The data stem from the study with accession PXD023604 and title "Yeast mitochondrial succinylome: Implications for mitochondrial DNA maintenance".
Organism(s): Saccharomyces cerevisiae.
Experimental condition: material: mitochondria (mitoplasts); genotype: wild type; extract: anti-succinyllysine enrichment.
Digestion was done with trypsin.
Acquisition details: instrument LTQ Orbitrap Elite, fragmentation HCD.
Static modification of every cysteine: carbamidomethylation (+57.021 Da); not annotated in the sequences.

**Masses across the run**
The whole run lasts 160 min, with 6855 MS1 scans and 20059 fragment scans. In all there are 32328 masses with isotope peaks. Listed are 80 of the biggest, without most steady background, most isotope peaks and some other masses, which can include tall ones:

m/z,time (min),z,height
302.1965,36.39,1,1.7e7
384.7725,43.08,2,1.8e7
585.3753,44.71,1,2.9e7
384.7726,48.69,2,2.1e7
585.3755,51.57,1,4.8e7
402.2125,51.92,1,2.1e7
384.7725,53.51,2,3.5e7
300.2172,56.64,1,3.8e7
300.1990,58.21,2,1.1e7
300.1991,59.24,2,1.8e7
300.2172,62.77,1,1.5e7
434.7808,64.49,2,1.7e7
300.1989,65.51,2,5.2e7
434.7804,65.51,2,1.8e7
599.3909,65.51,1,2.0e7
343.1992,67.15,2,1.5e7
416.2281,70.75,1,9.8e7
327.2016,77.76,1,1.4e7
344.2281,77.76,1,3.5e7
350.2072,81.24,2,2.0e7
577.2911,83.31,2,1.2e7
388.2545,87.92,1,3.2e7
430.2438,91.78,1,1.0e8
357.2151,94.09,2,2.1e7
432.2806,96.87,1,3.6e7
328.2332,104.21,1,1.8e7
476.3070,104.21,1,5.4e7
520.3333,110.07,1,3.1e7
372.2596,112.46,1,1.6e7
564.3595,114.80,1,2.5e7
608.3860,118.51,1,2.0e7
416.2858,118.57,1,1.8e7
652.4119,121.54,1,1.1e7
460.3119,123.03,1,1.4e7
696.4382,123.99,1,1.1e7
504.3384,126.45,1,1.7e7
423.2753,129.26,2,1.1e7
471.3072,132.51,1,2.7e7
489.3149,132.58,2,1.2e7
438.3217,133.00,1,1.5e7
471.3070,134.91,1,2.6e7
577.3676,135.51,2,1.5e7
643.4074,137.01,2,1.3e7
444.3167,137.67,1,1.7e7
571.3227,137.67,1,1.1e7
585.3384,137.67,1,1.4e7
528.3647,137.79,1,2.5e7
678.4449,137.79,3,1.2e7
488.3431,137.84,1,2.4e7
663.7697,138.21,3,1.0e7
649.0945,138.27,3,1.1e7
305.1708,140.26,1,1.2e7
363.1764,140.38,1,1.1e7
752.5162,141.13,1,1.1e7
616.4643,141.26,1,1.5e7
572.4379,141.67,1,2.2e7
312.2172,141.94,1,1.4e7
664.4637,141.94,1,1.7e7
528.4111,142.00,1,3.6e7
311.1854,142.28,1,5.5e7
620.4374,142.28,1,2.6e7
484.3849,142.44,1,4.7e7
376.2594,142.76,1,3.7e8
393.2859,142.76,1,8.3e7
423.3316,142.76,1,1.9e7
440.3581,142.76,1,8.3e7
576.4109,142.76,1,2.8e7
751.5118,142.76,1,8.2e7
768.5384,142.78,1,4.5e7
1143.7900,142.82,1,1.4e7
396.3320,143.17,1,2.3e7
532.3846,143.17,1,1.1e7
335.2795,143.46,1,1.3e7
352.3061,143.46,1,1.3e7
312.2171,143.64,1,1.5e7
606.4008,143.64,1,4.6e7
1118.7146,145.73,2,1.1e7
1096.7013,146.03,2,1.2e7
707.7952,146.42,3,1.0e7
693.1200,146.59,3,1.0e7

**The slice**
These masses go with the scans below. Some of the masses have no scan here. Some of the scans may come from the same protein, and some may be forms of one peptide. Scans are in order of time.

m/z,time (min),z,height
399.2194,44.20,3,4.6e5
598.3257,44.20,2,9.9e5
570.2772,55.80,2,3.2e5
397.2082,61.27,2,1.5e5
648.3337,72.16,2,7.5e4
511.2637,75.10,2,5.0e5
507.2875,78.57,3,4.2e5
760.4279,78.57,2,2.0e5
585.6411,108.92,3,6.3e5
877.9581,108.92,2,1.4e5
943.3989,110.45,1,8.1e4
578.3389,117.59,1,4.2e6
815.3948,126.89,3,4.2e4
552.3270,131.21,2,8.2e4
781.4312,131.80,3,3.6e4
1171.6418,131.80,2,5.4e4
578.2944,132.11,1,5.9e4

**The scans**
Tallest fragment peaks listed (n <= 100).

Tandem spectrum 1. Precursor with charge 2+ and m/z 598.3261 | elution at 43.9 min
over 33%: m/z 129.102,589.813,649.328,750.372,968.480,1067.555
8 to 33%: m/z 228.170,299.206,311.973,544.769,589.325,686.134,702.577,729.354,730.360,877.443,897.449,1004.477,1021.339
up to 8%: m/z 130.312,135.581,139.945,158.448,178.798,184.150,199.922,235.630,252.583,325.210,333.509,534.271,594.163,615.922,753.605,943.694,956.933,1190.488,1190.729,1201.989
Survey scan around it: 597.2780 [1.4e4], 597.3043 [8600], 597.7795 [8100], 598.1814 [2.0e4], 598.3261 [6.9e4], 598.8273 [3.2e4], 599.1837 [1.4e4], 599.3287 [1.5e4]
Peptide: KVAFTGSTATGR
Match confidence: 0.90
Next best: n/a
Protein: Potassium-activated aldehyde dehydrogenase, mitochondrial (ALD4, P46367)
Ion assignments: [(228.170, "b2"), (299.206, "b3"), (534.271, "y11++"), (589.325, "precursor-H2O++"), (589.813, "precursor-NH3++"), (649.328, "y7"), (750.372, "y8"), (897.449, "y9"), (968.480, "y10"), (1067.555, "y11")]

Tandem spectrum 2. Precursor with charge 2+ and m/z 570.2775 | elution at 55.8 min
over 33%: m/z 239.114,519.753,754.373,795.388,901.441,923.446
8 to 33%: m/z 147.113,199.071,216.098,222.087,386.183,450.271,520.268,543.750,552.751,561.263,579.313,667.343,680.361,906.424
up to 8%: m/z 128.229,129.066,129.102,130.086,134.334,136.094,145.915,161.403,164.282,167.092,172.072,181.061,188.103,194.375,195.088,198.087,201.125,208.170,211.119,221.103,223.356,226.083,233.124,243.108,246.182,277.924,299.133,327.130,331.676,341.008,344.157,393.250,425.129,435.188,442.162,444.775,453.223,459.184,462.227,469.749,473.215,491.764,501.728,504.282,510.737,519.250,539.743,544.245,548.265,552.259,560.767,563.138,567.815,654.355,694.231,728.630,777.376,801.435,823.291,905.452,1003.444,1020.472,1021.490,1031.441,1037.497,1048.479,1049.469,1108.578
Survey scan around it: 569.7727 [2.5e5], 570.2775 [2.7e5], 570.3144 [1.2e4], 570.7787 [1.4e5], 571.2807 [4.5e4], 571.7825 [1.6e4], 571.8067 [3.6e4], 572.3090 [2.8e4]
Peptide: TNQDTEGFVK isolated at M+1
Match confidence: 0.90
Next best: n/a
Protein: Dihydrolipoyl dehydrogenase, mitochondrial (LPD1, P09624)
Ion assignments: [(129.102, "y1-H2O"), (130.086, "y1-NH3"), (147.113, "y1"), (188.103, "a2"), (198.087, "b2-H2O"), (199.071, "b2-NH3"), (216.098, "b2"), (246.182, "y2"), (327.130, "b3-NH3"), (331.676, "y6-H2O++"), (344.157, "b3"), (393.250, "y3"), (435.188, "internal TEGF"), (442.162, "b4-NH3"), (450.271, "y4"), (453.223, "y8-H2O++"), (459.184, "b4"), (462.227, "y8++"), (510.737, "y9-NH3++"), (519.250, "y9++"), (519.753, "y9++ M+1"), (560.767, "precursor-H2O++"), (561.263, "precursor-NH3++"), (579.313, "y5"), (680.361, "y6"), (777.376, "y7-H2O"), (795.388, "y7"), (906.424, "y8-NH3"), (923.446, "y8"), (1020.472, "y9-NH3"), (1037.497, "y9")]
Probably mixed in: THFSYTK(succ)R, 2+, precursor 570.28. Ions: b2 239.114, b3 386.183, b4 473.215, y4 667.343, y5 754.373, y6 901.441

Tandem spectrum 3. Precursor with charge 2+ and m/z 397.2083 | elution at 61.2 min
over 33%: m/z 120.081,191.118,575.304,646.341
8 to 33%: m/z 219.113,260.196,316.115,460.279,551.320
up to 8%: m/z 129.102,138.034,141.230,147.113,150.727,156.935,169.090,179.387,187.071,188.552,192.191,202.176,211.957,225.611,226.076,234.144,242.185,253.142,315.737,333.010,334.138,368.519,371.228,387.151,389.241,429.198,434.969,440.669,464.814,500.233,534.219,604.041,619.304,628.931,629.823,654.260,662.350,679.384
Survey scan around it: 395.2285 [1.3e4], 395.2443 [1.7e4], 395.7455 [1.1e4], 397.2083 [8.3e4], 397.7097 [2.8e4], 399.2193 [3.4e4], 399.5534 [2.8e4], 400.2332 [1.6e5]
Peptide: FADAELK
Match confidence: 0.99
Next best: n/a
Protein: Potassium-activated aldehyde dehydrogenase, mitochondrial (ALD4, P46367)
Ion assignments: [(120.081, "immonium F"), (129.102, "y1-H2O"), (147.113, "y1"), (187.071, "internal AD"), (191.118, "a2"), (219.113, "b2"), (242.185, "y2-H2O"), (260.196, "y2"), (316.115, "internal DAE"), (334.138, "b3"), (371.228, "y3-H2O"), (387.151, "internal ADAE"), (389.241, "y3"), (429.198, "internal DAEL"), (460.279, "y4"), (534.219, "b5"), (575.304, "y5"), (646.341, "y6")]

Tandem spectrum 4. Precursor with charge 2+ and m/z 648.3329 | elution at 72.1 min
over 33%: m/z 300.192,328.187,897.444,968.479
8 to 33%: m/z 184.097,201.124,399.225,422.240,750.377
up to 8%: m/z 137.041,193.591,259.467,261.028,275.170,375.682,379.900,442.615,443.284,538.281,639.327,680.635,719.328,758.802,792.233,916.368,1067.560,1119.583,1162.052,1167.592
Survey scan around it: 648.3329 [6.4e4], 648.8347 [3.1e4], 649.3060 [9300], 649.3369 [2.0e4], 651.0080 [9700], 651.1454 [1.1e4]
Relative to scan 1, this peptide measures about 100.01 Da heavier. Shared peaks include scan 1's y8, y9, y10 and y11. Moved by the same mass: scan 1's b2 to 328.187, b3 to 399.225.
Peptide: K(succ)VAFTGSTATGR
Match confidence: 0.90
Next best: n/a
Protein: Potassium-activated aldehyde dehydrogenase, mitochondrial (ALD4, P46367)
Ion assignments: [(201.124, "a1"), (300.192, "a2"), (328.187, "b2"), (399.225, "b3"), (639.327, "precursor-H2O++"), (750.377, "y8"), (897.444, "y9"), (968.479, "y10"), (1067.560, "y11")]

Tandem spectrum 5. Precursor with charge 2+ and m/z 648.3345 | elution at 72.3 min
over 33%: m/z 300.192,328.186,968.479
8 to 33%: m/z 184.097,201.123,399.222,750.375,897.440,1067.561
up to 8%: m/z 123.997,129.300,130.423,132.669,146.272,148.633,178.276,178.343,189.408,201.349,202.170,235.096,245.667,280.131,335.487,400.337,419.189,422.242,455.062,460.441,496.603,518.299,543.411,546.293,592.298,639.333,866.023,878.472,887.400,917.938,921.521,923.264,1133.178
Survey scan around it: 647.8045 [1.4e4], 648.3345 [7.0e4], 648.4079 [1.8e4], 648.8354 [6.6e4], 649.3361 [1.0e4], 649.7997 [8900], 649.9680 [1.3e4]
Same precursor as scan 4 and at about the same time. The peaks in common include scan 4's b2, b3, y8, y9, y10 and y11.
Peptide: K(succ)VAFTGSTATGR
Match confidence: 0.90
Next best: n/a
Protein: Potassium-activated aldehyde dehydrogenase, mitochondrial (ALD4, P46367)
Ion assignments: [(201.123, "a1"), (300.192, "a2"), (328.186, "b2"), (399.222, "b3"), (518.299, "a4"), (546.293, "b4"), (592.298, "y6"), (639.333, "precursor-H2O++"), (750.375, "y8"), (897.440, "y9"), (968.479, "y10"), (1067.561, "y11")]

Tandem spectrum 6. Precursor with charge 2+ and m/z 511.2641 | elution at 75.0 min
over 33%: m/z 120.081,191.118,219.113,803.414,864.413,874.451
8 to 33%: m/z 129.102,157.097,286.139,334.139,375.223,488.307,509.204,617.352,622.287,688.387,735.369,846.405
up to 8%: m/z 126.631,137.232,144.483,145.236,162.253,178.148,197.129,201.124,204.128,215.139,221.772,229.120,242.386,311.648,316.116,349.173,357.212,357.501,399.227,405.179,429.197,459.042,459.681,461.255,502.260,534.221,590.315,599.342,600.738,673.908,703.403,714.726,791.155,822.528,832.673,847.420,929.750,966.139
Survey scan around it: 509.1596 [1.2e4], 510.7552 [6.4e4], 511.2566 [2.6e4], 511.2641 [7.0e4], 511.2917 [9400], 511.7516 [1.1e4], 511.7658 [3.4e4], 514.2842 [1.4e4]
Relative to scan 3, the neutral mass is about 228.11 Da heavier. The peaks in common include that scan's b2, b3 and b5. Moved by the same mass: scan 3's y1 to 375.223 (y2 here), y2 to 488.307 (y3 here), y3 to 617.352 (y4 here), y4 to 688.387 (y5 here), y5 to 803.414 (y6 here).
Peptide: FADAELK(succ)K
Match confidence: 0.85
Next best: something else (0.15)
Protein: Potassium-activated aldehyde dehydrogenase, mitochondrial (ALD4, P46367)
Ion assignments: [(120.081, "immonium F"), (129.102, "y1-H2O"), (191.118, "a2"), (219.113, "b2"), (316.116, "internal DAE"), (334.139, "b3"), (357.212, "y2-H2O"), (375.223, "y2"), (405.179, "b4"), (429.197, "internal DAEL"), (488.307, "y3"), (502.260, "precursor-H2O++"), (534.221, "b5"), (599.342, "y4-H2O"), (617.352, "y4"), (688.387, "y5"), (803.414, "y6"), (874.451, "y7")]

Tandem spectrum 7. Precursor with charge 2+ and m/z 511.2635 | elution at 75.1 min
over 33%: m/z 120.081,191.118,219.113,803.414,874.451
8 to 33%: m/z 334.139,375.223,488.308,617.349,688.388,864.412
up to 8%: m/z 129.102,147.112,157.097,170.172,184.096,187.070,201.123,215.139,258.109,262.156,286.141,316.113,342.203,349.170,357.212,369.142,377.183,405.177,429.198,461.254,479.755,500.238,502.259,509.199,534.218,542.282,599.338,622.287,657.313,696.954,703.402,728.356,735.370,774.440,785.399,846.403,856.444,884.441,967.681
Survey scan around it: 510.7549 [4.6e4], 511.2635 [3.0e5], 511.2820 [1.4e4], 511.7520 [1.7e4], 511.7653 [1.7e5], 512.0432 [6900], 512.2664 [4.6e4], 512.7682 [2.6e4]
The same precursor as scan 6 and at about the same time. The peaks in common include that scan's b4, b5, y2, y3, y4, y5, y6 and y7.
Peptide: FADAELK(succ)K
Match confidence: 0.90
Next best: n/a
Protein: Potassium-activated aldehyde dehydrogenase, mitochondrial (ALD4, P46367)
Ion assignments: [(120.081, "immonium F"), (129.102, "y1-H2O"), (147.112, "y1"), (187.070, "internal AD"), (191.118, "a2"), (219.113, "b2"), (258.109, "internal ADA"), (316.113, "internal DAE"), (334.139, "b3"), (342.203, "internal LK(succ)"), (357.212, "y2-H2O"), (375.223, "y2"), (377.183, "a4"), (405.177, "b4"), (429.198, "internal DAEL"), (488.308, "y3"), (502.259, "precursor-H2O++"), (534.218, "b5"), (542.282, "internal AELK(succ)"), (599.338, "y4-H2O"), (617.349, "y4"), (688.388, "y5"), (785.399, "y6-H2O"), (803.414, "y6"), (856.444, "y7-H2O"), (874.451, "y7")]

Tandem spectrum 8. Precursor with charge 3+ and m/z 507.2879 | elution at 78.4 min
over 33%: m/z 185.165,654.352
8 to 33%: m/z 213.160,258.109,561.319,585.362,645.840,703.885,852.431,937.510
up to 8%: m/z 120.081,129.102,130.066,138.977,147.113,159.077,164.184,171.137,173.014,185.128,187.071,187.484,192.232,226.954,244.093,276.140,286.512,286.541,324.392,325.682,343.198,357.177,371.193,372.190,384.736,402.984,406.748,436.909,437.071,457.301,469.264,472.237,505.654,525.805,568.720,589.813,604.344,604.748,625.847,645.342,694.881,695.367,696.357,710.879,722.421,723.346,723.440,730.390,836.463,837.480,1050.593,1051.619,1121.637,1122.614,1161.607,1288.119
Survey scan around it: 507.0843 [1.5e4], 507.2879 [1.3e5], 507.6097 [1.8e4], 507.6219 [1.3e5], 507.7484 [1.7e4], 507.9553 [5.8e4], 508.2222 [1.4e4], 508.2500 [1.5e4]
Peptide: IVGEAITNHPK(succ)IK
Match confidence: 0.95
Next best: n/a
Protein: Potassium-activated aldehyde dehydrogenase, mitochondrial (ALD4, P46367)
Ion assignments: [(129.102, "y1-H2O"), (147.113, "y1"), (159.077, "internal GE-CO"), (185.128, "internal AI"), (185.165, "a2"), (187.071, "internal GE"), (213.160, "b2"), (258.109, "internal GEA"), (357.177, "internal VGEA"), (371.193, "internal GEAI"), (469.264, "y7++"), (525.805, "y8++"), (561.319, "y9++"), (585.362, "y4"), (625.847, "y10++"), (645.342, "y11-H2O++"), (645.840, "y11-NH3++"), (654.352, "y11++"), (694.881, "y12-H2O++"), (695.367, "y12-NH3++"), (703.885, "y12++"), (722.421, "y5"), (836.463, "y6"), (937.510, "y7"), (1050.593, "y8"), (1121.637, "y9")]

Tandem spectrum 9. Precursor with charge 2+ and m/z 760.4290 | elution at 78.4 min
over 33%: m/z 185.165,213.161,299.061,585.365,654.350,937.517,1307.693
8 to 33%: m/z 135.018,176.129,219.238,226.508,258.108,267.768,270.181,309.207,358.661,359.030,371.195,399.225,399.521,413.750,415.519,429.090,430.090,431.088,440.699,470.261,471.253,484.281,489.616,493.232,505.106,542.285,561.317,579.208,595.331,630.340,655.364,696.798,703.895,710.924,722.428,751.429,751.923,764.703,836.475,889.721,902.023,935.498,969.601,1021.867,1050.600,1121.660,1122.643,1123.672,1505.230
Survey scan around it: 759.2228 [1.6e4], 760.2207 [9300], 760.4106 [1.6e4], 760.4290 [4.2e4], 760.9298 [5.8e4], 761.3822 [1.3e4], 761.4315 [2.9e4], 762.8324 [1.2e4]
The same neutral mass as scan 8, in a different charge state and at about the same time. Shared peaks include scan 8's y4, y5, y6, y7, y8, y9++, y11++ and y12++.
Peptide: IVGEAITNHPK(succ)IK
Match confidence: 0.60
Next best: IVGEAITNHPKIK(succ) (0.35)
Positional isomers that this scan does not fully resolve.
Protein: Potassium-activated aldehyde dehydrogenase, mitochondrial (ALD4, P46367)
Ion assignments (best match): [(185.165, "a2"), (213.161, "b2"), (258.108, "internal GEA"), (270.181, "b3"), (371.195, "internal GEAI"), (399.225, "b4"), (470.261, "b5"), (561.317, "y9++"), (585.365, "y4"), (654.350, "y11++"), (703.895, "y12++"), (722.428, "y5"), (751.429, "precursor-H2O++"), (751.923, "precursor-NH3++"), (836.475, "y6"), (935.498, "b9"), (937.517, "y7"), (1050.600, "y8"), (1307.693, "y11")]

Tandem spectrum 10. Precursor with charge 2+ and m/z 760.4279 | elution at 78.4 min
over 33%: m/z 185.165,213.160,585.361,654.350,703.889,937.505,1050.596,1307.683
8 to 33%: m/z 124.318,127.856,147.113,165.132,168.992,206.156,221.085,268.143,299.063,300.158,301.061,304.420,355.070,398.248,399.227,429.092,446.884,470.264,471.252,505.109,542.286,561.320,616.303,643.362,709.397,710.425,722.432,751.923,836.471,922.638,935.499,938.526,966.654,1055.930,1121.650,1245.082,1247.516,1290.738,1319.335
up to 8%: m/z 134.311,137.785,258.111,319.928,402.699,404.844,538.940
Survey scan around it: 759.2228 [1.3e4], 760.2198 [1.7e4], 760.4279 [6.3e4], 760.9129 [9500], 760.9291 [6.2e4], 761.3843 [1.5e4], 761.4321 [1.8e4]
The same neutral mass as scan 8, at another charge and at about the same time. Recurring here: that scan's y5, y6, y7, y8, y9, y9++, y11++ and y12++.
Peptide: IVGEAITNHPK(succ)IK
Match confidence: 0.90
Next best: IVGEAITNHPKIK(succ) (0.05)
Positional isomers that this scan does not fully resolve.
Protein: Potassium-activated aldehyde dehydrogenase, mitochondrial (ALD4, P46367)
Ion assignments (best match): [(147.113, "y1"), (185.165, "a2"), (213.160, "b2"), (258.111, "internal GEA"), (399.227, "b4"), (470.264, "b5"), (561.320, "y9++"), (585.361, "y4"), (654.350, "y11++"), (703.889, "y12++"), (722.432, "y5"), (751.923, "precursor-NH3++"), (836.471, "y6"), (935.499, "b9"), (937.505, "y7"), (1050.596, "y8"), (1121.650, "y9"), (1307.683, "y11")]

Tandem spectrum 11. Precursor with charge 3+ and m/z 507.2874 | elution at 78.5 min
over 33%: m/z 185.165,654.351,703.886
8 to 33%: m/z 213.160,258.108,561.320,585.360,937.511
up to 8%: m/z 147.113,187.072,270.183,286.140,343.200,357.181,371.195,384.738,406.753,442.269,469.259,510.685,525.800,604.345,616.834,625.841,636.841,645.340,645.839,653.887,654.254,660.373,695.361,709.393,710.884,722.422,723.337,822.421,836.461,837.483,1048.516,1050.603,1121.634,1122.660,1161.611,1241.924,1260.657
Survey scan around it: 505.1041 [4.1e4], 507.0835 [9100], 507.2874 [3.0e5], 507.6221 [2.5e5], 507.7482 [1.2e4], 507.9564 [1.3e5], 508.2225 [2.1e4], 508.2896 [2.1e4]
The same neutral mass as scan 10, at another charge and at about the same time. Recurring here: scan 10's y5, y6, y7, y8, y9, y9++, y11++ and y12++.
Peptide: IVGEAITNHPK(succ)IK
Match confidence: 0.98
Next best: n/a
Protein: Potassium-activated aldehyde dehydrogenase, mitochondrial (ALD4, P46367)
Ion assignments: [(147.113, "y1"), (185.165, "a2"), (187.072, "internal GE"), (213.160, "b2"), (258.108, "internal GEA"), (270.183, "b3"), (286.140, "internal VGE"), (371.195, "internal GEAI"), (469.259, "y7++"), (525.800, "y8++"), (561.320, "y9++"), (585.360, "y4"), (616.834, "y10-H2O++"), (625.841, "y10++"), (645.340, "y11-H2O++"), (645.839, "y11-NH3++"), (654.351, "y11++"), (703.886, "y12++"), (722.422, "y5"), (836.461, "y6"), (937.511, "y7"), (1050.603, "y8"), (1121.634, "y9"), (1260.657, "b11")]

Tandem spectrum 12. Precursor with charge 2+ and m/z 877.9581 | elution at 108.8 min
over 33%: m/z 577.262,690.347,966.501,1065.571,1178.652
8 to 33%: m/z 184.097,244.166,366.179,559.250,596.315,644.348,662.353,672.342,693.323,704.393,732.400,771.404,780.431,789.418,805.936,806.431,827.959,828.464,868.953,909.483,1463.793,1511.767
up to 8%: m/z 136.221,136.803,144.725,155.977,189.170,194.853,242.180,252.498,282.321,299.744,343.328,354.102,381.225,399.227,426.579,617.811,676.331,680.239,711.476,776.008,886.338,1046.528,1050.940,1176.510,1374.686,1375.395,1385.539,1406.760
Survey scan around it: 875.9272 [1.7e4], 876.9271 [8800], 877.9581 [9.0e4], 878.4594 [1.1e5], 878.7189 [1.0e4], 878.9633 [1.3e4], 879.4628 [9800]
Peptide: SGFGK(succ)IVGEAITNHPK
Match confidence: 0.90
Next best: n/a
Protein: Potassium-activated aldehyde dehydrogenase, mitochondrial (ALD4, P46367)
Ion assignments: [(244.166, "y2"), (381.225, "y3"), (399.227, "internal GK(succ)I"), (559.250, "b5-H2O"), (577.262, "b5"), (596.315, "y5"), (662.353, "a6"), (672.342, "b6-H2O"), (690.347, "b6"), (732.400, "y13++"), (771.404, "b7-H2O"), (780.431, "y7"), (789.418, "b7"), (805.936, "y14++"), (806.431, "y14++ M+1"), (868.953, "precursor-H2O++"), (909.483, "y8"), (966.501, "y9"), (1046.528, "b10"), (1065.571, "y10"), (1178.652, "y11"), (1374.686, "b13"), (1406.760, "y12"), (1463.793, "y13"), (1511.767, "b14")]

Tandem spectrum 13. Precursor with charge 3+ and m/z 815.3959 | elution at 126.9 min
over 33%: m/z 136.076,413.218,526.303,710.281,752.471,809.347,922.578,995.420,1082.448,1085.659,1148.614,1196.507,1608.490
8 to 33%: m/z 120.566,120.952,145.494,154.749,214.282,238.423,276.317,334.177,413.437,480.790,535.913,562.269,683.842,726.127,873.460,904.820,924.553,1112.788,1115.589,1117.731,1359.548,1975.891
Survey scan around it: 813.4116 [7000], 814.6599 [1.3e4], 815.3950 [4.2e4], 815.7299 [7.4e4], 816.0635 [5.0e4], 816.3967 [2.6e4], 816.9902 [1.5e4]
Peptide: AVQNIILGIYYNSGEVCCAGSR
Match confidence: 0.90
Next best: n/a
Protein: Potassium-activated aldehyde dehydrogenase, mitochondrial (ALD4, P46367)
Ion assignments: [(136.076, "immonium Y"), (334.177, "internal GIY"), (413.218, "b4"), (526.303, "b5"), (710.281, "y6"), (752.471, "b7"), (809.347, "y7"), (922.578, "b9"), (995.420, "y9"), (1082.448, "y10"), (1085.659, "b10"), (1196.507, "y11"), (1359.548, "y12")]

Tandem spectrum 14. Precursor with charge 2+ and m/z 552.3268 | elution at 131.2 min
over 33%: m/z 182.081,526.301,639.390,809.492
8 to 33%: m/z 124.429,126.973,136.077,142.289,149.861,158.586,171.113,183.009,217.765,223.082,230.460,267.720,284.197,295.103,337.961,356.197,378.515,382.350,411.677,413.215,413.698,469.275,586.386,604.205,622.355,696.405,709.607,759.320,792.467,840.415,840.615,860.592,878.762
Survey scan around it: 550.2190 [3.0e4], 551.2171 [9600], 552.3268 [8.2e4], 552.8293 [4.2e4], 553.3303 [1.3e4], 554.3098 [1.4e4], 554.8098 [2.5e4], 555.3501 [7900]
Peptide: AVQNIILGIY
Match confidence: 0.99
Next best: n/a
Protein: Potassium-activated aldehyde dehydrogenase, mitochondrial (ALD4, P46367)
Ion assignments: [(136.077, "immonium Y"), (171.113, "b2"), (182.081, "y1"), (284.197, "internal ILG"), (356.197, "internal QNI"), (413.215, "b4"), (469.275, "internal QNII"), (526.301, "b5"), (622.355, "b6-NH3"), (639.390, "b6"), (792.467, "b8-NH3"), (809.492, "b8")]

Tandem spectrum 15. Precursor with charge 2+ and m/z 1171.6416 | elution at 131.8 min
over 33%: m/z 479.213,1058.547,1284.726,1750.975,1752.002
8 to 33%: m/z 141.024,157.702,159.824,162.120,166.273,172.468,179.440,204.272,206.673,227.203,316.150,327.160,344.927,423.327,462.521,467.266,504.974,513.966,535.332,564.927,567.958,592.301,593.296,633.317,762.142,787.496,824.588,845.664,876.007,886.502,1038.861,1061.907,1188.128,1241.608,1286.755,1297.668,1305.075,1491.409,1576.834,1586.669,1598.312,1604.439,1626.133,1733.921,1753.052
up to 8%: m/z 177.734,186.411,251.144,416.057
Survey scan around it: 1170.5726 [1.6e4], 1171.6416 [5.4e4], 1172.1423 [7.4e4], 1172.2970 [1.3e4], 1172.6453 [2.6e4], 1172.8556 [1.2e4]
Peptide: SK(succ)YIPQAGIPPGVINIVSGFGK
Match confidence: 0.40
Next best: something else (0.60)
Protein: Potassium-activated aldehyde dehydrogenase, mitochondrial (ALD4, P46367), if the peptide is right
Ion assignments: [(316.150, "b2"), (479.213, "b3"), (592.301, "b4"), (1058.547, "b9"), (1284.726, "y13"), (1750.975, "y18")]

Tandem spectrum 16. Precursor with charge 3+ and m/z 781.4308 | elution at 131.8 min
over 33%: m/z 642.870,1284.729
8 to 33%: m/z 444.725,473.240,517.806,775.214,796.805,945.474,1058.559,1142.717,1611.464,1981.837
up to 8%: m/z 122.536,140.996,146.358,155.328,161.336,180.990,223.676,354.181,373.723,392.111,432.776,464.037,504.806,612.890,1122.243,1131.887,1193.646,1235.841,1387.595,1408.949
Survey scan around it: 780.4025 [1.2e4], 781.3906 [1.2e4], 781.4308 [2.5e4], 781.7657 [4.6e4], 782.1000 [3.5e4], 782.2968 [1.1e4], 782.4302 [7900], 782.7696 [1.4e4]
Peptide: SK(succ)YIPQAGIPPGVINIVSGFGK
Match confidence: 0.40
Next best: something else (0.60)
Protein: Potassium-activated aldehyde dehydrogenase, mitochondrial (ALD4, P46367), if the peptide is right
Ion assignments: [(354.181, "internal PQAG"), (444.725, "b7++"), (473.240, "b8++"), (642.870, "y13++"), (945.474, "b8"), (1058.559, "b9"), (1284.729, "y13")]

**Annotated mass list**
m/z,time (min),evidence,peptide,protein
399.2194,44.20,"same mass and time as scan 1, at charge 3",KVAFTGSTATGR,ALD4
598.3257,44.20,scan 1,KVAFTGSTATGR,ALD4
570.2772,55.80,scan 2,TNQDTEGFVK isolated at M+1,LPD1
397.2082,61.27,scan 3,FADAELK,ALD4
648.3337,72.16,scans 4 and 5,K(succ)VAFTGSTATGR,ALD4
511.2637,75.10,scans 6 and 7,FADAELK(succ)K,ALD4
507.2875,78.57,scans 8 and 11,IVGEAITNHPK(succ)IK,ALD4
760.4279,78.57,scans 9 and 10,IVGEAITNHPK(succ)IK (site uncertain),ALD4
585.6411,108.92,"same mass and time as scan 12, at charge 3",SGFGK(succ)IVGEAITNHPK,ALD4
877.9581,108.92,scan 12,SGFGK(succ)IVGEAITNHPK,ALD4
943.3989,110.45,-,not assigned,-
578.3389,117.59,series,"probably an ethoxylated polymer, in a series with steps of C2H4O",-
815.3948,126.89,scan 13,AVQNIILGIYYNSGEVCCAGSR,ALD4
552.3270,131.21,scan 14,AVQNIILGIY,ALD4
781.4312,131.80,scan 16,SK(succ)YIPQAGIPPGVINIVSGFGK (only a guess),"ALD4, if the peptide is right"
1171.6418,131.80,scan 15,SK(succ)YIPQAGIPPGVINIVSGFGK (only a guess),"ALD4, if the peptide is right"
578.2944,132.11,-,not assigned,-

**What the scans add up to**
- Scans 1, 3, 4, 5, 6, 7, 8, 9, 10, 11, 12, 13 and 14: 7 peptides of Potassium-activated aldehyde dehydrogenase, mitochondrial (ALD4, P46367). These scans cover residues 245-274 and 300-329 of its 519 residues. Scans 15 and 16 may belong here too.